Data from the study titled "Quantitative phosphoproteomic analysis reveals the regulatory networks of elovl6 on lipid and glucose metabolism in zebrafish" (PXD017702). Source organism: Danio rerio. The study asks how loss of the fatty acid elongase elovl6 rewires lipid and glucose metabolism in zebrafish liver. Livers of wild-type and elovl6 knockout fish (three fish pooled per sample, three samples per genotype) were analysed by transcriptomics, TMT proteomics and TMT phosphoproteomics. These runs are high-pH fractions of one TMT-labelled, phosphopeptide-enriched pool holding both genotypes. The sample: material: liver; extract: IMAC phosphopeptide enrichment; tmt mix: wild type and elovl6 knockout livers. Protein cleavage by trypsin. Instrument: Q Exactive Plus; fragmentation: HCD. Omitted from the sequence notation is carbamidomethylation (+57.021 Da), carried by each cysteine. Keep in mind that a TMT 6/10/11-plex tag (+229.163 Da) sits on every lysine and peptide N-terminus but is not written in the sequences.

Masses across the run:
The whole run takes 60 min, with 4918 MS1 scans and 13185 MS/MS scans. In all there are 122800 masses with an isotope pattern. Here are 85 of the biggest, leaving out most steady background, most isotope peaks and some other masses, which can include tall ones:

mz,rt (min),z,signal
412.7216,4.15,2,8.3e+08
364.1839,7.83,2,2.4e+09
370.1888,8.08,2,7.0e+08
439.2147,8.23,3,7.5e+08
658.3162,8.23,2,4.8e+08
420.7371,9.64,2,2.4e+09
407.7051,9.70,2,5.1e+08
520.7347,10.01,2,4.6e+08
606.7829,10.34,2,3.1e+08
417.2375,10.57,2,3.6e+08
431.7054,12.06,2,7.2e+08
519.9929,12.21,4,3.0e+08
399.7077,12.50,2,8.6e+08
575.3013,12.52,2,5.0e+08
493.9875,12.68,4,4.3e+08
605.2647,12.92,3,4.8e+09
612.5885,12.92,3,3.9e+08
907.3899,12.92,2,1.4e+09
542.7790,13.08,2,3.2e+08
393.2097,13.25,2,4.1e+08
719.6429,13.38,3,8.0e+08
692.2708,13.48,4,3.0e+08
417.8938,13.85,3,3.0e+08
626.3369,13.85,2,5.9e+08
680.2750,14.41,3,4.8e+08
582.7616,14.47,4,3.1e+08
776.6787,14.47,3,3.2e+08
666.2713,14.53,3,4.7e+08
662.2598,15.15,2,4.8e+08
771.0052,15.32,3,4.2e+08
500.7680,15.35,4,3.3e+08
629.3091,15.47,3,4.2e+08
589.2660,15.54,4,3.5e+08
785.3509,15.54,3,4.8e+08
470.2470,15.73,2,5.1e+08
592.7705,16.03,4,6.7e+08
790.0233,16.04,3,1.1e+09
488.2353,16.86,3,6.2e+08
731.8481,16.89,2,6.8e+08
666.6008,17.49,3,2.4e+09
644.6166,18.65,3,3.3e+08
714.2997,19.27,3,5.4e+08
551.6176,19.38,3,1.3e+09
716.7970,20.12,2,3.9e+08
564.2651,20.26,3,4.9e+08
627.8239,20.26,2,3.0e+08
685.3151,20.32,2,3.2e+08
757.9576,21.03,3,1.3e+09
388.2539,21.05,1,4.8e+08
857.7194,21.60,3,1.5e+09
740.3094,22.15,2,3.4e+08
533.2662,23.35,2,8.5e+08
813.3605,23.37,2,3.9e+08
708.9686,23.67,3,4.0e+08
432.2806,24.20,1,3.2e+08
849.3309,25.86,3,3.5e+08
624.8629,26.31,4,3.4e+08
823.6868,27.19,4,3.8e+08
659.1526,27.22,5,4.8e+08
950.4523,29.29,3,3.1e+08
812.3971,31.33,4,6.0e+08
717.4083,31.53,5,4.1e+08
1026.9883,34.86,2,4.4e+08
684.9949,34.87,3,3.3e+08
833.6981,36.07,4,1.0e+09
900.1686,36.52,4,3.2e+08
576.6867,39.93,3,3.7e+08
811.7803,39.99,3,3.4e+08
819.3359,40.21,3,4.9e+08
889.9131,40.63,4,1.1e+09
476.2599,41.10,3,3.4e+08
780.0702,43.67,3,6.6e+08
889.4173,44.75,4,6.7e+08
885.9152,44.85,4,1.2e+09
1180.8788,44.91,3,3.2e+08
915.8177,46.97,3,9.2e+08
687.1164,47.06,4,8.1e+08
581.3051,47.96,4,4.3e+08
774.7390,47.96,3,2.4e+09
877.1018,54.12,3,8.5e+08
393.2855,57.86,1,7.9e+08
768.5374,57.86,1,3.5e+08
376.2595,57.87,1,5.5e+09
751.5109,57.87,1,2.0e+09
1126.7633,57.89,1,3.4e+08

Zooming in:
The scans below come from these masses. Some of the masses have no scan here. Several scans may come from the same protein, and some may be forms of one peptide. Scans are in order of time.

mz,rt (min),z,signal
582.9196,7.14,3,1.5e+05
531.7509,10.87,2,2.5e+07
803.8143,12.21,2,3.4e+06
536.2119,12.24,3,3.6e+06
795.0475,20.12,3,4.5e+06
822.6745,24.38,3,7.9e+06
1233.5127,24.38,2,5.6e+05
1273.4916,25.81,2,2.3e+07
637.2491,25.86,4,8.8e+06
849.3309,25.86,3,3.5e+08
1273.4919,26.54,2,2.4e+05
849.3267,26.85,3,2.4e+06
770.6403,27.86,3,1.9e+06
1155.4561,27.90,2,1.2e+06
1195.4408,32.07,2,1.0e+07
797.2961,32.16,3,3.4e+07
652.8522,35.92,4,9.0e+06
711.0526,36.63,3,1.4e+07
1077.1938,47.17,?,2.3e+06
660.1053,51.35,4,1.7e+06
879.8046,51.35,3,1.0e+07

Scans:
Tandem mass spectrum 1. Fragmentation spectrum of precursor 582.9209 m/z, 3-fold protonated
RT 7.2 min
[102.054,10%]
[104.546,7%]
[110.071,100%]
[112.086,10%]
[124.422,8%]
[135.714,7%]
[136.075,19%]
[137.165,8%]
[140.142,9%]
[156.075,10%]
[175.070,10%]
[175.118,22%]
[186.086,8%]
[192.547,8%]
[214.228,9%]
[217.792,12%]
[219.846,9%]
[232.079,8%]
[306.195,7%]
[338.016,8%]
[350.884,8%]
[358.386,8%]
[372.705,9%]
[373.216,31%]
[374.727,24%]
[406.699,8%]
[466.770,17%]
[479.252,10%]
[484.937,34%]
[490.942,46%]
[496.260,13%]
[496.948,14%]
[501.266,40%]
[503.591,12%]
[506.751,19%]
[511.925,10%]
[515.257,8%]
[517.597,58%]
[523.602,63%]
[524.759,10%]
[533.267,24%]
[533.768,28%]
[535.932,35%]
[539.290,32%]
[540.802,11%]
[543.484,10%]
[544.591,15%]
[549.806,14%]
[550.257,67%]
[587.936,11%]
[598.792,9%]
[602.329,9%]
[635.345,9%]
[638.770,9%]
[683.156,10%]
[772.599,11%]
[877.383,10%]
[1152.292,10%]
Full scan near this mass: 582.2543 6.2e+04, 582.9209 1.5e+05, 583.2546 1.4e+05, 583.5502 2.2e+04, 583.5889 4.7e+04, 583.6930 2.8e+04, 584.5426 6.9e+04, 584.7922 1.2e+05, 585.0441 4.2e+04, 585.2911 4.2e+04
Matches: no peptide assigned

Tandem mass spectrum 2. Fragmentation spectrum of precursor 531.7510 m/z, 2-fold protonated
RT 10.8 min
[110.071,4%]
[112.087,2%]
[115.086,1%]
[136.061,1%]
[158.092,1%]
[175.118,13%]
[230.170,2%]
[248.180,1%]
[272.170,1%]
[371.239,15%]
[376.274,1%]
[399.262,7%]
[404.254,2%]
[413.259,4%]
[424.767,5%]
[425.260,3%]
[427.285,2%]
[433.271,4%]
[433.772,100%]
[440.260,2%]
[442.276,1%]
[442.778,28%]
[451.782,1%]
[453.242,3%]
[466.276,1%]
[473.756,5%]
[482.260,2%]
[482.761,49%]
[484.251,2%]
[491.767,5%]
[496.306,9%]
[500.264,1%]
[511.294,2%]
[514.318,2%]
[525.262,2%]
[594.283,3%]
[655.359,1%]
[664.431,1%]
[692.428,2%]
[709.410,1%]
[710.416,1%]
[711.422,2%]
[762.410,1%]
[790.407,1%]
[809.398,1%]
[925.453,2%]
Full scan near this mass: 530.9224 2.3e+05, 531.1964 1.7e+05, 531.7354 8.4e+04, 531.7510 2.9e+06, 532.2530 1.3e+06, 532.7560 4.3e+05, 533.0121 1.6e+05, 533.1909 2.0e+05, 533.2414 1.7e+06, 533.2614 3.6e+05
Matches: unassigned

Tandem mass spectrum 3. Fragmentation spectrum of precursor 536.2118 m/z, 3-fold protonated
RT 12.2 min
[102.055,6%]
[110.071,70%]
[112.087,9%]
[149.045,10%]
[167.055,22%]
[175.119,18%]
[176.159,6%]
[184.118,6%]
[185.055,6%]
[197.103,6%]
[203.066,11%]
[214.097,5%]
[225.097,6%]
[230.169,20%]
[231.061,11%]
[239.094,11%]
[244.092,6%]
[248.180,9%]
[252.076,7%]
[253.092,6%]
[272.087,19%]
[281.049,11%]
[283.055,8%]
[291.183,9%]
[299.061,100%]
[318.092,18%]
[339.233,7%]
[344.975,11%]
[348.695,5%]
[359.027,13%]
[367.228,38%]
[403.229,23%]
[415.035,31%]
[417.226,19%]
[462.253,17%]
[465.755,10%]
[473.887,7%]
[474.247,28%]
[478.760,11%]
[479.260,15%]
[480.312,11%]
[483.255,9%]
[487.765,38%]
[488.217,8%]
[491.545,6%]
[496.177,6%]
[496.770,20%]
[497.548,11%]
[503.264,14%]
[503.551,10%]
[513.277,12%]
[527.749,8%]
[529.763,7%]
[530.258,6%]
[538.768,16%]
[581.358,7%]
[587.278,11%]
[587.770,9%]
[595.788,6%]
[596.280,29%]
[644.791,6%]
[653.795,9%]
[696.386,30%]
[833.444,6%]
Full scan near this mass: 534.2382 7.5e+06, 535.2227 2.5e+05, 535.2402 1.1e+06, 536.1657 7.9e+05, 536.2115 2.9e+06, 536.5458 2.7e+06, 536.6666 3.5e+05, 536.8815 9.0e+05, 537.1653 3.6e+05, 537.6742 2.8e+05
Matches:
- HLTDHNEDDS[Phospho]D (99%)
Source protein: Solute carrier family 22 member 15 (slc22a15, A7MBM1)
Labelled peaks: immonium E 102.055; immonium H 110.071; b1²⁺ 184.118; y2-H3PO4 203.066; cleaved tag 230.169; b3²⁺ 291.183; y3-H3PO4 318.092; a1 339.233; b4²⁺ 348.695; b1 367.228; b5²⁺ 417.226; b6²⁺ 474.247; b2 480.312; internal DHNE 496.177; precursor-H3PO4³⁺ 503.551; b7-H2O²⁺ 529.763; b7-NH3²⁺ 530.258; b7²⁺ 538.768; b3 581.358; b8-H2O²⁺ 587.278; b8-NH3²⁺ 587.770; b8²⁺ 596.280; b9-H2O²⁺ 644.791; b9²⁺ 653.795; b4 696.386; b5 833.444

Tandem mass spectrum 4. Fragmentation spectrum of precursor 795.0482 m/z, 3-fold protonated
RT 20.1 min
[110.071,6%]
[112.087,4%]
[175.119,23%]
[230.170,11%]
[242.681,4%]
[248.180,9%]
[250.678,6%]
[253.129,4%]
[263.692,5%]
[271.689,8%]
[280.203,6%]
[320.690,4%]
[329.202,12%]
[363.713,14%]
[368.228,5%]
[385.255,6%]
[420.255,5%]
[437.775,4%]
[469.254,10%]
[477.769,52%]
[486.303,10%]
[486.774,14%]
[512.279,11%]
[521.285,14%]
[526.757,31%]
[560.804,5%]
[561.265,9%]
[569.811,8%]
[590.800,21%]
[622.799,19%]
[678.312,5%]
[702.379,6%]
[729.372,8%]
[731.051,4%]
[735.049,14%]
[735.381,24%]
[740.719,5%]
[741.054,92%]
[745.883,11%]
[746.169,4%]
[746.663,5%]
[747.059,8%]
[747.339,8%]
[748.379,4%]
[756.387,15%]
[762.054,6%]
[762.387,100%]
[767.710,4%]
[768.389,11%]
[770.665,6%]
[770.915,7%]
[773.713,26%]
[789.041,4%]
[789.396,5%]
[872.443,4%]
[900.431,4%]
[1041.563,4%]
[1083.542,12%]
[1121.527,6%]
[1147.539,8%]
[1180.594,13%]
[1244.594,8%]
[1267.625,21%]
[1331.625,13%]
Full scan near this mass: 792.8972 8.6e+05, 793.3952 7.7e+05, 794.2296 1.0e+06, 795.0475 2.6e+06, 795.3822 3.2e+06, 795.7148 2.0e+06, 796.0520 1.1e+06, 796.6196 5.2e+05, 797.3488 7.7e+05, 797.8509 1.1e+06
Matches:
- RRDS[Phospho]LDSPPNM[Oxidation]SSETPLR (99%)
Source protein: GTPase IMAP family member 7 (si:dkey-120c6.5, A0AC58J3P0)
Labelled peaks: immonium R-NH3 112.087; y1 175.119; cleaved tag 230.170; b2²⁺ 271.689; b3-NH3²⁺ 320.690; b3²⁺ 329.202; b4-H3PO4²⁺ 363.713; y3-NH3 368.228; y3 385.255; b5-H3PO4²⁺ 420.255; b6-H3PO4²⁺ 477.769; y4 486.303; b7-H3PO4²⁺ 521.285; b6²⁺ 526.757; b7-H2O²⁺ 561.265; b8-H3PO4²⁺ 569.811; y11-CH4SO²⁺ 590.800; y11²⁺ 622.799; y6 702.379; precursor-H3PO4³⁺ 762.387; precursor-CH4SO³⁺ 773.713; precursor-H2O³⁺ 789.041; y8-CH4SO 872.443; b14-H3PO4²⁺ 900.431; b7-H3PO4 1041.563; y10-CH4SO 1083.542; b7-H2O 1121.527; y10 1147.539; y11-CH4SO 1180.594; y11 1244.594; y12-CH4SO 1267.625; y12 1331.625

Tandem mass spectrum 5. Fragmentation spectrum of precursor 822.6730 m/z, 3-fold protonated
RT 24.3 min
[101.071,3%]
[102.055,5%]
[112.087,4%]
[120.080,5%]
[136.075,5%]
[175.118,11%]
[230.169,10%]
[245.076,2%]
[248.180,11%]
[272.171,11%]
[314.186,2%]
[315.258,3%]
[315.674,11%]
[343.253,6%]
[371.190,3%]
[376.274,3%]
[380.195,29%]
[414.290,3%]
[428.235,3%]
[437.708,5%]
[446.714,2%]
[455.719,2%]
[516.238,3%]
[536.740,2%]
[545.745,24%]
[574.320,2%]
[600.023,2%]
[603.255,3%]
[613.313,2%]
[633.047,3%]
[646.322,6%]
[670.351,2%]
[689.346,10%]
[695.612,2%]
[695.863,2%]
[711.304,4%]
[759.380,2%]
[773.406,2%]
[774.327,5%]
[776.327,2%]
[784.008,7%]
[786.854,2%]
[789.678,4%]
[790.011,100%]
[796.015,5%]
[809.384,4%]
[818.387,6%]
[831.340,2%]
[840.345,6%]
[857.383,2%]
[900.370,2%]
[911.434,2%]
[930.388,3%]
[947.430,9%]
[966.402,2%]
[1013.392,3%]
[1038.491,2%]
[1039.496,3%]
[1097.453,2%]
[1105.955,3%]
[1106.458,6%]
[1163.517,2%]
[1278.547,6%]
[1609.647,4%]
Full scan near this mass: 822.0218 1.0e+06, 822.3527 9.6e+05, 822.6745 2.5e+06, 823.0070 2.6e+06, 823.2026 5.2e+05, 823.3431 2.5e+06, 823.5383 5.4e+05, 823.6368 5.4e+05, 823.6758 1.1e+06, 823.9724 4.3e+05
Matches:
- IACDEEFS[Phospho]DSEDEGQGGRR (98%)
Source protein: Histone deacetylase 1 (hdac1, A0A2R8QIW0)
Labelled peaks: immonium Q 101.071; immonium E 102.055; immonium R-NH3 112.087; immonium F 120.080; y1 175.118; cleaved tag 230.169; internal DE 245.076; a1 315.258; y6²⁺ 315.674; b1 343.253; y7-H2O²⁺ 371.190; y7²⁺ 380.195; b2 414.290; y4-NH3 428.235; y8²⁺ 437.708; y10-H2O²⁺ 536.740; y10²⁺ 545.745; b3 574.320; y11²⁺ 603.255; y6-NH3 613.313; b4 689.346; y13-H3PO4²⁺ 711.304; y7 759.380; precursor-H3PO4³⁺ 790.011; b5 818.387; y15-H3PO4²⁺ 840.345; y8-NH3 857.383; b6 947.430; y18-H3PO4²⁺ 1013.392; b18-H3PO4²⁺ 1097.453; b8-H3PO4 1163.517; b9-H3PO4 1278.547; b12-H3PO4 1609.647

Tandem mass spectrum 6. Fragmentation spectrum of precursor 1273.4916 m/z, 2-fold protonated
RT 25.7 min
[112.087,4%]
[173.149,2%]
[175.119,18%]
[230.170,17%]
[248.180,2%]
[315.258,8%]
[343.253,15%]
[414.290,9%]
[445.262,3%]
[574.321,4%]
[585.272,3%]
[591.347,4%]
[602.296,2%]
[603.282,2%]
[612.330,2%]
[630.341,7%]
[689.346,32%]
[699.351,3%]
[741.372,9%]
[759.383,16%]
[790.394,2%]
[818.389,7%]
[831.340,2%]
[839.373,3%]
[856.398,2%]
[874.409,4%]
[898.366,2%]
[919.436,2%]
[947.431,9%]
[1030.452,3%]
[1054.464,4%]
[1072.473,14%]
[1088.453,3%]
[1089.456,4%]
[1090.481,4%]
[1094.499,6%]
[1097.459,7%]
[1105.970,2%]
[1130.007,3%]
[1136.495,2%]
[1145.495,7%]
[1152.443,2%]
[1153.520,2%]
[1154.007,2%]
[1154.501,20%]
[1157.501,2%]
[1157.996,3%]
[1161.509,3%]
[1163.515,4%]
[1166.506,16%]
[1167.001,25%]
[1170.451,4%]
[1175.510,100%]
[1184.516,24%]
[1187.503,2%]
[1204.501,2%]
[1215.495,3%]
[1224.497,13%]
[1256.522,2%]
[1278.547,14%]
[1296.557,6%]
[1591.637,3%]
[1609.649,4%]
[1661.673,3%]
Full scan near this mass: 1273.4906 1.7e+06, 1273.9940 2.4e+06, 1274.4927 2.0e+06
Compared with scan 5, the neutral mass is about 79.97 Da heavier. Recurring here: scan 5's b1, b2, b3, b4, b5, b6, y1 and y7.
Matches:
- IACDEEFS[Phospho]DS[Phospho]EDEGQGGRR (99%)
Source protein: Histone deacetylase 1 (hdac1, A0A2R8QIW0)
Labelled peaks: immonium R-NH3 112.087; y1 175.119; cleaved tag 230.170; a1 315.258; b1 343.253; b2 414.290; y4 445.262; b3 574.321; y6 630.341; b4 689.346; y7-H2O 741.372; y7 759.383; a5 790.394; b5 818.389; y8-H2O 856.398; y8 874.409; a6 919.436; b6 947.431; y10-H3PO4 1072.473; b7 1094.499; y10-H2O 1152.443; b8-H3PO4 1163.515; y10 1170.451; y11-H3PO4 1187.503; precursor-H3PO4²⁺ 1224.497; b9-H3PO4 1278.547

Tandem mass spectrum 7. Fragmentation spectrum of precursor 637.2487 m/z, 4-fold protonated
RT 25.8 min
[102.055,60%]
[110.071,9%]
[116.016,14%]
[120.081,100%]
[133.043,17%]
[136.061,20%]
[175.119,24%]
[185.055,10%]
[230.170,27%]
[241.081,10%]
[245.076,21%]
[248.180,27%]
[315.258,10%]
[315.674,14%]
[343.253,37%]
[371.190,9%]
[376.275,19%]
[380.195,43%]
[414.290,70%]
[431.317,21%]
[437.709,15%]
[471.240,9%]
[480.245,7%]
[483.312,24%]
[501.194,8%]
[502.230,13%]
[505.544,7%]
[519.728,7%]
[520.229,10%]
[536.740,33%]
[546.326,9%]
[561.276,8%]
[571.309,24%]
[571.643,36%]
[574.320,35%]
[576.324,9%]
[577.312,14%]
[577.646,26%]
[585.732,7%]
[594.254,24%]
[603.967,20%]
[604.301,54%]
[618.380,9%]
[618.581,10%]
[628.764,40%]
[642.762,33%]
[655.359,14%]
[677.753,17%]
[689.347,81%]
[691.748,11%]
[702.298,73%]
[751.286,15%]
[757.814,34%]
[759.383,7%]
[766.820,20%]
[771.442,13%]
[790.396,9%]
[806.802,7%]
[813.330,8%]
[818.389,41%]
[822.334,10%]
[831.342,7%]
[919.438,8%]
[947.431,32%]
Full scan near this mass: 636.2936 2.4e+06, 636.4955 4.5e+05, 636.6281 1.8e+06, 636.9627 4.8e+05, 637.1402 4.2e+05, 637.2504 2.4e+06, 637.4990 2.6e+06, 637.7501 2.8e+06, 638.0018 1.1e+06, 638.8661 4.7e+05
Same neutral mass as scan 6, at another charge and at about the same time. Shared peaks include that scan's b1, b2, b3, b4, b5, b6, y1 and y7.
Matches:
- IACDEEFS[Phospho]DS[Phospho]EDEGQGGRR (99%)
Source protein: Histone deacetylase 1 (hdac1, A0A2R8QIW0)
Labelled peaks: immonium E 102.055; immonium F 120.081; immonium C(cam) 133.043; y1 175.119; cleaved tag 230.170; internal DE 245.076; a1 315.258; y6²⁺ 315.674; b1 343.253; y7-H2O²⁺ 371.190; y7²⁺ 380.195; b2 414.290; y8²⁺ 437.709; y9²⁺ 502.230; y10-H3PO4²⁺ 536.740; a3 546.326; b3 574.320; y10²⁺ 585.732; y11-H3PO4²⁺ 594.254; y12-H3PO4²⁺ 677.753; b4 689.347; y13-H3PO4²⁺ 751.286; y7 759.383; a5 790.396; b5 818.389; a6 919.438; b6 947.431

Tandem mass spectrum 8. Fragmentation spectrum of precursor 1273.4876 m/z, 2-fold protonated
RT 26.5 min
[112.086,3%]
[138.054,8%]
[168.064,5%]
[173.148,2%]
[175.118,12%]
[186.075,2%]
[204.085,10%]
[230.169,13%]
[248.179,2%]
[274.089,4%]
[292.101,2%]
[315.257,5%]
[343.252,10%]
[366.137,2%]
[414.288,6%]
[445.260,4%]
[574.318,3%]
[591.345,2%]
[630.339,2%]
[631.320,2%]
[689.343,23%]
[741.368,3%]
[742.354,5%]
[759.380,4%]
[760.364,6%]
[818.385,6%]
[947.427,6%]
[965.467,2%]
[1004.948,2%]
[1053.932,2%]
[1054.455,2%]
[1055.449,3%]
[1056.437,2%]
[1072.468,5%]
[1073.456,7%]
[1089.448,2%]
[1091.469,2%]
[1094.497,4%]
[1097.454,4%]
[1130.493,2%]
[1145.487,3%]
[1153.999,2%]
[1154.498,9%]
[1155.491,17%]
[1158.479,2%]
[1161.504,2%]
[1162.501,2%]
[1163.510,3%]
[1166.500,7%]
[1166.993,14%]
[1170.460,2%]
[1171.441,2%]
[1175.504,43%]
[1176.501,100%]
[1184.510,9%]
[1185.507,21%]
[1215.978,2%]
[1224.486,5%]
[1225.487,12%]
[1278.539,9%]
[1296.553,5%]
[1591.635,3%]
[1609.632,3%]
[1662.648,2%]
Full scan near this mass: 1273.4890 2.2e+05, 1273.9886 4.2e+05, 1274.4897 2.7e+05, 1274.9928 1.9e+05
Same neutral mass as scan 7, at another charge. The peaks in common include scan 7's b1, b2, b3, b4, b5, b6, y1 and y7.
Matches:
- IACDEEFS[Phospho]DS[Phospho]EDEGQGGRR (99%)
Source protein: Histone deacetylase 1 (hdac1, A0A2R8QIW0)
Labelled peaks: immonium R-NH3 112.086; y1 175.118; cleaved tag 230.169; a1 315.257; b1 343.252; b2 414.288; y4 445.260; b3 574.318; y6 630.339; b4 689.343; y7-H2O 741.368; y7-NH3 742.354; y7 759.380; b5 818.385; b6 947.427; y10-H3PO4 1072.468; b7 1094.497; b8-H3PO4 1163.510; precursor-H3PO4²⁺ 1224.486; b9-H3PO4 1278.539

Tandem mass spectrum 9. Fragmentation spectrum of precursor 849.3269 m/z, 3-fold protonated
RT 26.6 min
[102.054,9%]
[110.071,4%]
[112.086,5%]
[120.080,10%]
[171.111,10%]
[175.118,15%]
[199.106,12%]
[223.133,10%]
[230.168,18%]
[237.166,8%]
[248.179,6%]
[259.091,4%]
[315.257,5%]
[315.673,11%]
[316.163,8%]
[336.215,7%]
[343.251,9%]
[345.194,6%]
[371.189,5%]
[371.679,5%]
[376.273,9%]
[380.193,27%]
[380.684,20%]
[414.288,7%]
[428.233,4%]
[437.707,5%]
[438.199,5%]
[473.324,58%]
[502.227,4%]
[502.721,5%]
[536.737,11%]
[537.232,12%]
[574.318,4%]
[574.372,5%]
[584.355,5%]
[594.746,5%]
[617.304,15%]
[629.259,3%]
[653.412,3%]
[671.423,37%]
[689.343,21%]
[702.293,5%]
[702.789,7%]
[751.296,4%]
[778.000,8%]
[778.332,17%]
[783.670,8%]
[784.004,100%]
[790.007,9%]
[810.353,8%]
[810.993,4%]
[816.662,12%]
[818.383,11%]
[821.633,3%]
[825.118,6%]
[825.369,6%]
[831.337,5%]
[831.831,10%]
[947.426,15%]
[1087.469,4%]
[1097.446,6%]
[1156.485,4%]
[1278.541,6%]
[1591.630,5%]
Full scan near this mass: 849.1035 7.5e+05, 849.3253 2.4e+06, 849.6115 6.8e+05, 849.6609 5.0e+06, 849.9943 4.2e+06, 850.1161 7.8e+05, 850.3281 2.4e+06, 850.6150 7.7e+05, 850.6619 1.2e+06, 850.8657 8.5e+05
Same neutral mass as scan 8, at another charge and at about the same time. Shared peaks include that scan's b1, b2, b3, b4, b5, b6 and y1.
Matches:
- IACDEEFS[Phospho]DS[Phospho]EDEGQGGRR (99%)
Source protein: Histone deacetylase 1 (hdac1, A0A2R8QIW0)
Labelled peaks: immonium E 102.054; immonium R-NH3 112.086; immonium F 120.080; y1 175.118; y4²⁺ 223.133; cleaved tag 230.168; a1 315.257; y6²⁺ 315.673; b1 343.251; y7-H2O²⁺ 371.189; y7-NH3²⁺ 371.679; y7²⁺ 380.193; b2 414.288; y4-NH3 428.233; y8²⁺ 437.707; y9²⁺ 502.227; y10-H3PO4²⁺ 536.737; b3 574.318; b4 689.343; precursor-H3PO4³⁺ 816.662; b5 818.383; b6 947.426; b9-H3PO4 1278.541

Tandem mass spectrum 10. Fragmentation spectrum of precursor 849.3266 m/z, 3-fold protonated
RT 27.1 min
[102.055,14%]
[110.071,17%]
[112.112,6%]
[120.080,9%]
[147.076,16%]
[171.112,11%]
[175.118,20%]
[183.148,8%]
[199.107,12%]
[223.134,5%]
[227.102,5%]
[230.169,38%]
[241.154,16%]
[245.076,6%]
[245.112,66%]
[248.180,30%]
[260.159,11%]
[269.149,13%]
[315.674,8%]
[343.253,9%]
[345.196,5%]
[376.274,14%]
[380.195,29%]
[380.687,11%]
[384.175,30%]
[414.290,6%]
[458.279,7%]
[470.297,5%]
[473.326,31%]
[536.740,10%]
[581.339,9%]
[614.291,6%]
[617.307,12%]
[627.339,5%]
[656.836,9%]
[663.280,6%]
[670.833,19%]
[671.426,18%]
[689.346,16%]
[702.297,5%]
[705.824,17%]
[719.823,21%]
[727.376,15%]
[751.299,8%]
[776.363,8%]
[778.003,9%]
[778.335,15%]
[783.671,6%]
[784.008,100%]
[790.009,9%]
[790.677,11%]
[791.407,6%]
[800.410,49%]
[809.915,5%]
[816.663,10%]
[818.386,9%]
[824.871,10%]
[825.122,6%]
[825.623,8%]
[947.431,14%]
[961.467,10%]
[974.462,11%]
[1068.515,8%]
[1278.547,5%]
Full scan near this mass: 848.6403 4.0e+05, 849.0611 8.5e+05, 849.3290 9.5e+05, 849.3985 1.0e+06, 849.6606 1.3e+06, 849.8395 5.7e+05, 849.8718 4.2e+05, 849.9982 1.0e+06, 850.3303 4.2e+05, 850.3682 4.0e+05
Same precursor as scan 9. Recurring here: that scan's b2, b4, b5, b6, y1, y4²⁺, y6²⁺ and y7²⁺.
Matches:
- IACDEEFS[Phospho]DS[Phospho]EDEGQGGRR (99%)
Source protein: Histone deacetylase 1 (hdac1, A0A2R8QIW0)
Labelled peaks: immonium E 102.055; immonium F 120.080; y1 175.118; y4²⁺ 223.134; cleaved tag 230.169; y6²⁺ 315.674; b1 343.253; y7²⁺ 380.195; b2 414.290; y10-H3PO4²⁺ 536.740; b4 689.346; precursor-H3PO4³⁺ 816.663; b5 818.386; b6 947.431; b9-H3PO4 1278.547

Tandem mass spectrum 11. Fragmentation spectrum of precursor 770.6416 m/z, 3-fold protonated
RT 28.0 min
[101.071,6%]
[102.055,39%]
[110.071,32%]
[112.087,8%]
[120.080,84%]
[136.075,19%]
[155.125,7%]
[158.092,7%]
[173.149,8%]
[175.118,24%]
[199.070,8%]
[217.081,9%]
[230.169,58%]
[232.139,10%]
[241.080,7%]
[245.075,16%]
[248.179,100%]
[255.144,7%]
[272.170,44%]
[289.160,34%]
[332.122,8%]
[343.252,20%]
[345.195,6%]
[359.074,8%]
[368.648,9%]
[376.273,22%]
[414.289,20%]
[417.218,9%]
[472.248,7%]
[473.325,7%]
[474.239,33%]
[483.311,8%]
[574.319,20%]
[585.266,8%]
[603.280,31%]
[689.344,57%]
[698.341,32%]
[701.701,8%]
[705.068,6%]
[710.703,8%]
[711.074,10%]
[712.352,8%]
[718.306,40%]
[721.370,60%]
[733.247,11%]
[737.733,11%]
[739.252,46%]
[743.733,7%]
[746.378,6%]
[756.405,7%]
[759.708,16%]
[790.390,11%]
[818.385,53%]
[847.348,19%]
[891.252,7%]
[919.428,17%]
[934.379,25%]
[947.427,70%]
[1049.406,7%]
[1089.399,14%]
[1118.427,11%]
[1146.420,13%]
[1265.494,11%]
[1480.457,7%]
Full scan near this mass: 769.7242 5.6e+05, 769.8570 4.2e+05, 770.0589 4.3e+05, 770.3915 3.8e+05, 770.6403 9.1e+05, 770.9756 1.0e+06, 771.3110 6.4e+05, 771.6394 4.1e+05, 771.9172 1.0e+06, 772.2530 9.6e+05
Against scan 5, the neutral mass is about 156.09 Da lighter. Recurring here: scan 5's b1, b2, b3, b4, b5, b6 and y1. Shifted by that mass: that scan's y7 to 603.280 (y6 here).
Matches:
- IACDEEFS[Phospho]DSEDEGQGGR (99%)
Source protein: Histone deacetylase 1 (hdac1, A0A2R8QIW0)
Labelled peaks: immonium Q 101.071; immonium E 102.055; immonium R-NH3 112.087; immonium F 120.080; y1-NH3 158.092; y1 175.118; internal SE-H2O 199.070; internal SE 217.081; cleaved tag 230.169; y2 232.139; internal DE 245.075; y3 289.160; b1 343.252; b2 414.289; y4 417.218; y5 474.239; b3 574.319; y6-H2O 585.266; y6 603.280; b4 689.344; y7 718.306; a5 790.390; b5 818.385; y8 847.348; a6 919.428; y9 934.379; b6 947.427; y10 1049.406; y11-H3PO4 1118.427; y12-H3PO4 1265.494

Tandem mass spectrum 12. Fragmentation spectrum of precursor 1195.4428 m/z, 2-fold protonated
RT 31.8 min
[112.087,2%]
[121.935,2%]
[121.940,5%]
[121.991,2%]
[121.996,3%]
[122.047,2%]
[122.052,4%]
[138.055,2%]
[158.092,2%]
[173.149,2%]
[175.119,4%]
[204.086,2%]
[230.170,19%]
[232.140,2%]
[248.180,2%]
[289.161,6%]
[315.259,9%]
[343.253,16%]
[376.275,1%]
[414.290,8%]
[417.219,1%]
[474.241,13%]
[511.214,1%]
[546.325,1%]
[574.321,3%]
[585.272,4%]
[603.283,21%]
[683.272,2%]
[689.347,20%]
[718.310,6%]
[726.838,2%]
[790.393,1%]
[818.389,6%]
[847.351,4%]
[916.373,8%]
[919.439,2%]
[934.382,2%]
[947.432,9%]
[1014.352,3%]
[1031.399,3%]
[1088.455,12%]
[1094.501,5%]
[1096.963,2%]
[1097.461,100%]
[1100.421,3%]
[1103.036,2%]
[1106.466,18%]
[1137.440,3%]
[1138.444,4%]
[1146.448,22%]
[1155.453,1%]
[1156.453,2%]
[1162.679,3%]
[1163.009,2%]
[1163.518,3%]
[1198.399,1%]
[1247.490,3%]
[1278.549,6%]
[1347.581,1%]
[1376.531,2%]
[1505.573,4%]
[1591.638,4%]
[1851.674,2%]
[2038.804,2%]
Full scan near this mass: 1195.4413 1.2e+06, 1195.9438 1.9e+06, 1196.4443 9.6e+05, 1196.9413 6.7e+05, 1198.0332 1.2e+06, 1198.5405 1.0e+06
Relative to scan 11, this peptide measures about 79.97 Da heavier. Shared peaks include scan 11's y1, y2, y3, y4, y5, y6, y7 and y8. Moved by the same mass: scan 11's y9 to 1014.352.
Matches:
- IACDEEFS[Phospho]DS[Phospho]EDEGQGGR (99%)
Source protein: Histone deacetylase 1 (hdac1, A0A2R8QIW0)
Labelled peaks: immonium R-NH3 112.087; y1-NH3 158.092; y1 175.119; cleaved tag 230.170; y2 232.140; y3 289.161; a1 315.259; b1 343.253; b2 414.290; y4 417.219; y5 474.241; a3 546.325; b3 574.321; y6-H2O 585.272; y6 603.283; b4 689.347; y7 718.310; a5 790.393; b5 818.389; y8 847.351; y9-H3PO4 916.373; a6 919.439; b6 947.432; y9 1014.352; y10-H3PO4 1031.399; b7 1094.501; precursor-H3PO4²⁺ 1146.448; b8-H3PO4 1163.518; y11-H3PO4 1198.399; b9-H3PO4 1278.549; b9 1376.531

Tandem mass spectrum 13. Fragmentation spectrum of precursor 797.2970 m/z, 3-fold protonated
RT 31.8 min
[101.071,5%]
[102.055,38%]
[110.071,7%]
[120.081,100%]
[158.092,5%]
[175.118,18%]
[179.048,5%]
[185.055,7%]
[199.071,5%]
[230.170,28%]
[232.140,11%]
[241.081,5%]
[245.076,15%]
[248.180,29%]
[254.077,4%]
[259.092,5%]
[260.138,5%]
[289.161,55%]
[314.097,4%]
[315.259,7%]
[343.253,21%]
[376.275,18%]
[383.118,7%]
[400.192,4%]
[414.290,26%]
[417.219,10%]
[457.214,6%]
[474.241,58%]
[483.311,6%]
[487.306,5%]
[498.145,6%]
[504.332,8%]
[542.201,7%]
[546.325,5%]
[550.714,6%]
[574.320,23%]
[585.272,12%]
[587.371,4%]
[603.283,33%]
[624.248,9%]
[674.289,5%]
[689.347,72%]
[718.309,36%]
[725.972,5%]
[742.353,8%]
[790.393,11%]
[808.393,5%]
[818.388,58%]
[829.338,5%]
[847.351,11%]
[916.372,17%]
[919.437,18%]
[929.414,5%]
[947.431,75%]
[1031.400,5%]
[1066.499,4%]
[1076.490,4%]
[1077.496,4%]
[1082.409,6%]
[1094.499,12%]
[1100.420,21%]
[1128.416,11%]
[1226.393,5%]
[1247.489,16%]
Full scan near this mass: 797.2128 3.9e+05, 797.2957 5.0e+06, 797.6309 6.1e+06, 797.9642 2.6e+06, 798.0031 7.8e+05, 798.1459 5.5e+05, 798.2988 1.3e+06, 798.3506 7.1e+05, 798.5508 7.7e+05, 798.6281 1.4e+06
The same neutral mass as scan 12, in a different charge state and at about the same time. The peaks in common include scan 12's y1, y2, y3, y4, y5, y6, y7 and y8.
Matches:
- IACDEEFS[Phospho]DS[Phospho]EDEGQGGR (99%)
Source protein: Histone deacetylase 1 (hdac1, A0A2R8QIW0)
Labelled peaks: immonium Q 101.071; immonium E 102.055; immonium F 120.081; y1-NH3 158.092; y1 175.118; cleaved tag 230.170; y2 232.140; internal EE-H2O 241.081; internal DE 245.076; internal EE 259.092; y3 289.161; a1 315.259; b1 343.253; y4-NH3 400.192; b2 414.290; y4 417.219; y5-NH3 457.214; y5 474.241; a3 546.325; b3 574.320; y6-H2O 585.272; y6 603.283; b4 689.347; y7 718.309; a5 790.393; b5 818.388; y8-H2O 829.338; y8 847.351; y9-H3PO4 916.372; a6 919.437; b6-H2O 929.414; b6 947.431; y10-H3PO4 1031.400; a7 1066.499; b7-H2O 1076.490; b7-H2O M+1 1077.496; b7 1094.499

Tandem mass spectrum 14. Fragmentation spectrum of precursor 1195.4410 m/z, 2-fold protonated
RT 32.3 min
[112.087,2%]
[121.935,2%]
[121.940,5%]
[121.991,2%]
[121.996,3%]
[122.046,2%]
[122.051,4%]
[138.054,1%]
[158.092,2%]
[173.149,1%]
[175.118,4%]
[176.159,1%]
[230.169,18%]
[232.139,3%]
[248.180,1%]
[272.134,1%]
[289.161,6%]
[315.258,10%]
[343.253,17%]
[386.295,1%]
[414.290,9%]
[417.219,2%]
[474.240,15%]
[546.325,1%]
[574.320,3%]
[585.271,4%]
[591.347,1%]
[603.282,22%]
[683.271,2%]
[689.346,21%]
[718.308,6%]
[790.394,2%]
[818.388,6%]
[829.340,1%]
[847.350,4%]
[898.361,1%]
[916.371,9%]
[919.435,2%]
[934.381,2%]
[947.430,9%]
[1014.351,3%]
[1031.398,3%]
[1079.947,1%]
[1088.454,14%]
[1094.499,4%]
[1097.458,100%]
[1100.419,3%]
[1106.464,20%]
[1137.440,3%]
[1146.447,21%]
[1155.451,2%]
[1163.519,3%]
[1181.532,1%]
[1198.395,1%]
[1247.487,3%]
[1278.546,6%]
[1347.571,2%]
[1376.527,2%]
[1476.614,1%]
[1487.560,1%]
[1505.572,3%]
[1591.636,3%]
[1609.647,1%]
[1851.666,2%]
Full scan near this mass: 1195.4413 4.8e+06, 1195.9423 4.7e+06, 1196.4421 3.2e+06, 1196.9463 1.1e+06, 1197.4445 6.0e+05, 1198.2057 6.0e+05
Same neutral mass as scan 13, at another charge and at about the same time. The peaks in common include that scan's y1, y2, y3, y4, y5, y6, y7 and y8.
Matches:
- IACDEEFS[Phospho]DS[Phospho]EDEGQGGR (99%)
Source protein: Histone deacetylase 1 (hdac1, A0A2R8QIW0)
Labelled peaks: immonium R-NH3 112.087; y1-NH3 158.092; y1 175.118; cleaved tag 230.169; y2 232.139; y3-NH3 272.134; y3 289.161; a1 315.258; b1 343.253; a2 386.295; b2 414.290; y4 417.219; y5 474.240; a3 546.325; b3 574.320; y6-H2O 585.271; y6 603.282; b4 689.346; y7 718.308; a5 790.394; b5 818.388; y8-H2O 829.340; y8 847.350; y9-H3PO4 916.371; a6 919.435; b6 947.430; y9 1014.351; y10-H3PO4 1031.398; b7 1094.499; precursor-H3PO4²⁺ 1146.447; b8-H3PO4 1163.519; y11-H3PO4 1198.395; b9-H3PO4 1278.546; b9 1376.527

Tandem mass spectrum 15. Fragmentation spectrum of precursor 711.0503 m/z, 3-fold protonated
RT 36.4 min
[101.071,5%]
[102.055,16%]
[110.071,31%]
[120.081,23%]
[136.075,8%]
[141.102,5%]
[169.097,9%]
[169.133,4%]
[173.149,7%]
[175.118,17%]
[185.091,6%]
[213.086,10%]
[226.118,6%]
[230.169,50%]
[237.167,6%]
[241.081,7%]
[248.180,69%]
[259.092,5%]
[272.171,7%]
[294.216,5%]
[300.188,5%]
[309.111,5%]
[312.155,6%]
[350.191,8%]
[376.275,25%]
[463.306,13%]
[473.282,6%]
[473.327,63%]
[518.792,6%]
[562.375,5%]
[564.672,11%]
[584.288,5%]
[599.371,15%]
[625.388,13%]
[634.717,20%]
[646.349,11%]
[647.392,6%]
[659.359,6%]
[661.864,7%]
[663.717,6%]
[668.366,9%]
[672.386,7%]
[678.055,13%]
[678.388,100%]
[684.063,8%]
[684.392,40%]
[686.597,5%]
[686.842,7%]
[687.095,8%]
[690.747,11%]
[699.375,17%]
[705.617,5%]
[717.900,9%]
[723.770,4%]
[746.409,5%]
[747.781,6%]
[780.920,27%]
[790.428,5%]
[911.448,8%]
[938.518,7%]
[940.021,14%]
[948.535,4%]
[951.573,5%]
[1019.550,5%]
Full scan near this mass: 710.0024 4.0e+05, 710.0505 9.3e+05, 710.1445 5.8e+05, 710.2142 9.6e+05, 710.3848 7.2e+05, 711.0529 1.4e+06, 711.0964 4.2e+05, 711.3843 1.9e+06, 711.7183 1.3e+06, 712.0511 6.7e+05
Matches:
- TARPFFSPTTVGS[Phospho]PK (90%)
Source protein: Synaptopodin (synpo, A0A2R8QMT1)
Labelled peaks: immonium F 120.081; cleaved tag 230.169; y2²⁺ 237.167; y4-H3PO4²⁺ 300.188; y3-NH3²⁺ 312.155; y1 376.275; y2 473.327; b7²⁺ 518.792; y4-H3PO4 599.371; b10-H2O²⁺ 659.359; b10²⁺ 668.366; precursor-H3PO4³⁺ 678.388; b11²⁺ 717.900; b12²⁺ 746.409; b13-H3PO4²⁺ 780.920; b7-NH3 1019.550

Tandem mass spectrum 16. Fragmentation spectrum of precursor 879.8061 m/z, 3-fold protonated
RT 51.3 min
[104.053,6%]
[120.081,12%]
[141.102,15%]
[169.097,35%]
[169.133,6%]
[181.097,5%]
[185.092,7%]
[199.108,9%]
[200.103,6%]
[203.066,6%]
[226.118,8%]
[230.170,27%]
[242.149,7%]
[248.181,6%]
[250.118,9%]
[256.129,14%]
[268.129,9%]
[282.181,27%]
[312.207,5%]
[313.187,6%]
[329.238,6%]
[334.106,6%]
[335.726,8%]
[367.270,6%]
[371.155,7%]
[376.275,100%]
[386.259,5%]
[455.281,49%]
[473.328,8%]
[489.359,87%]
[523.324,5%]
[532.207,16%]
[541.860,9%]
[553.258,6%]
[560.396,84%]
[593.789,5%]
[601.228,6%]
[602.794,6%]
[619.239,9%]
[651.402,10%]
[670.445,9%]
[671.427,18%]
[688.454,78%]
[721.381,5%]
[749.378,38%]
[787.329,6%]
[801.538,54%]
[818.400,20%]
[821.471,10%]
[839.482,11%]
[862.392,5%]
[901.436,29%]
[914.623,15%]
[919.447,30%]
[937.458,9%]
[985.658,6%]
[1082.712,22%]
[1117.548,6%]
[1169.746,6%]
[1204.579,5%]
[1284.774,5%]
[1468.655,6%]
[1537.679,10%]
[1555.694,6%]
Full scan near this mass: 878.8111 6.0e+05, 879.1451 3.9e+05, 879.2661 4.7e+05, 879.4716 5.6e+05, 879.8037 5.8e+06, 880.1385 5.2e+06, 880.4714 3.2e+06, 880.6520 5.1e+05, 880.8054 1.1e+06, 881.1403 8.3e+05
Matches:
- VGS[Phospho]PVSTPTSMDSPALLQALK (99%)
Source protein: Basic-helix-loop-helix protein (bhlhe40, Q0D311)
Labelled peaks: immonium M 104.053; internal PA-CO 141.102; internal PA 169.097; internal TP-H2O 181.097; internal SP 185.092; internal TP 199.108; internal QA 200.103; internal DS 203.066; cleaved tag 230.170; internal LQ 242.149; internal SPA 256.129; internal PAL 282.181; internal LQA 313.187; b1 329.238; internal SMD 334.106; internal DSPA 371.155; y1 376.275; b2 386.259; b3-H3PO4 455.281; y2 489.359; internal PALLQ 523.324; internal PTSMD 532.207; y8²⁺ 541.860; b3 553.258; y3 560.396; internal PTSMDS 619.239; b5-H3PO4 651.402; y4-H2O 670.445; y4-NH3 671.427; y4 688.454; a5 721.381; b5 749.378; y5 801.538; b6-H2O 818.400; b7-H3PO4 839.482; y6 914.623; b7-H2O 919.447; b7 937.458; y7 985.658; y8 1082.712; b9-H2O 1117.548; y9 1169.746; b10-H2O 1204.579; y10 1284.774; b12 1468.655; b13-H2O 1537.679; b13 1555.694

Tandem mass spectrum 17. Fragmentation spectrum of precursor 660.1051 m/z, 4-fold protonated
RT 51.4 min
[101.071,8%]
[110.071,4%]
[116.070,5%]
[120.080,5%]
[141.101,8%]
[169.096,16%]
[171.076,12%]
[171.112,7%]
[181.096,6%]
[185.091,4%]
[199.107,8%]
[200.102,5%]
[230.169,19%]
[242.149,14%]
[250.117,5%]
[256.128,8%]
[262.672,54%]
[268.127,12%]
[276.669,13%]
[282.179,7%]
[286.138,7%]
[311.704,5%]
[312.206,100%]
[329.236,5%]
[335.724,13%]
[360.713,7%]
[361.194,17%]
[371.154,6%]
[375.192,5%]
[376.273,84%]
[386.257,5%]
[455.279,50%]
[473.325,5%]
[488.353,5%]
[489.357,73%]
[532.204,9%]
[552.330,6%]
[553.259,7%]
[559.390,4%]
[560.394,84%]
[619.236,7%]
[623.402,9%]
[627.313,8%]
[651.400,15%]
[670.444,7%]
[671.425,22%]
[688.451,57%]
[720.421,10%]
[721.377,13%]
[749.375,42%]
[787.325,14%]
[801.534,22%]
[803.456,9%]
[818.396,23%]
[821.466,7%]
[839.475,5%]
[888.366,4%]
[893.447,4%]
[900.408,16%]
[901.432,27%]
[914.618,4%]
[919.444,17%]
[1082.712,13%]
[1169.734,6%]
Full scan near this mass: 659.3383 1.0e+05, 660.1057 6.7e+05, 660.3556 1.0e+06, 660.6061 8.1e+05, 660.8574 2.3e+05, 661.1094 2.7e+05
The same neutral mass as scan 16, at another charge and at about the same time. Shared peaks include scan 16's y1, y2, y3, y4, y5, y6, y8 and y9.
Matches:
- VGS[Phospho]PVSTPTSMDSPALLQALK (99%)
Source protein: Basic-helix-loop-helix protein (bhlhe40, Q0D311)
Labelled peaks: immonium Q 101.071; internal PA-CO 141.101; internal PA 169.096; internal TP-CO 171.112; internal TP-H2O 181.096; internal SP 185.091; internal TP 199.107; internal QA 200.102; cleaved tag 230.169; internal LQ 242.149; internal SPA 256.128; internal STP-H2O 268.127; internal PAL 282.179; internal STP 286.138; b1 329.236; internal DSPA 371.154; y1 376.273; b2 386.257; b3-H3PO4 455.279; y2 489.357; internal PTSMD 532.204; b4-H3PO4 552.330; b3 553.259; y3 560.394; internal PTSMDS 619.236; b5-H3PO4 651.400; y4-H2O 670.444; y4-NH3 671.425; y4 688.451; a5 721.377; b5 749.375; y5 801.534; b6-H2O 818.396; b7-H3PO4 839.475; y6 914.618; b7-H2O 919.444; y8 1082.712; y9 1169.734

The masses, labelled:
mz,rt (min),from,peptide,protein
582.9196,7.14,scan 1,unknown,-
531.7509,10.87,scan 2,unknown,-
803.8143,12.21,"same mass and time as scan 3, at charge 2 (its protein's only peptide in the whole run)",HLTDHNEDDS[Phospho]D,slc22a15 (rests on one peptide)
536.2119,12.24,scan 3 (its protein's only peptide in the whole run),HLTDHNEDDS[Phospho]D,slc22a15 (rests on one peptide)
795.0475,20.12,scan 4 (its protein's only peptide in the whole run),RRDS[Phospho]LDSPPNM[Oxidation]SSETPLR,si:dkey-120c6.5 (rests on one peptide)
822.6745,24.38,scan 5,IACDEEFS[Phospho]DSEDEGQGGRR,hdac1
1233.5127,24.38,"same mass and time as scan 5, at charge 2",IACDEEFS[Phospho]DSEDEGQGGRR,hdac1
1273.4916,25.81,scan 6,IACDEEFS[Phospho]DS[Phospho]EDEGQGGRR,hdac1
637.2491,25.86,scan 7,IACDEEFS[Phospho]DS[Phospho]EDEGQGGRR,hdac1
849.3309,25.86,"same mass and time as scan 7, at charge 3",IACDEEFS[Phospho]DS[Phospho]EDEGQGGRR,hdac1
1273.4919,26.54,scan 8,IACDEEFS[Phospho]DS[Phospho]EDEGQGGRR,hdac1
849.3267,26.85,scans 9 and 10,IACDEEFS[Phospho]DS[Phospho]EDEGQGGRR,hdac1
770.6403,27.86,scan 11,IACDEEFS[Phospho]DSEDEGQGGR,hdac1
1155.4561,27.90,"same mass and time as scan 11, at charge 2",IACDEEFS[Phospho]DSEDEGQGGR,hdac1
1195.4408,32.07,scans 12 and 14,IACDEEFS[Phospho]DS[Phospho]EDEGQGGR,hdac1
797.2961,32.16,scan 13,IACDEEFS[Phospho]DS[Phospho]EDEGQGGR,hdac1
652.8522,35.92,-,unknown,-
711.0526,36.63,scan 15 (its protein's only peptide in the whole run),TARPFFSPTTVGS[Phospho]PK,synpo (rests on one peptide)
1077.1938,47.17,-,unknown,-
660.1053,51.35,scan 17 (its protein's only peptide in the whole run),VGS[Phospho]PVSTPTSMDSPALLQALK,bhlhe40 (rests on one peptide)
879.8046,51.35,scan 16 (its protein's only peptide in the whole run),VGS[Phospho]PVSTPTSMDSPALLQALK,bhlhe40 (rests on one peptide)

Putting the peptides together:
- Scans 5, 6, 7, 8, 9, 10, 11, 12, 13 and 14: 2 peptides of Histone deacetylase 1 (hdac1, A0A2R8QIW0). These scans cover residues 414-432 of its 484 residues.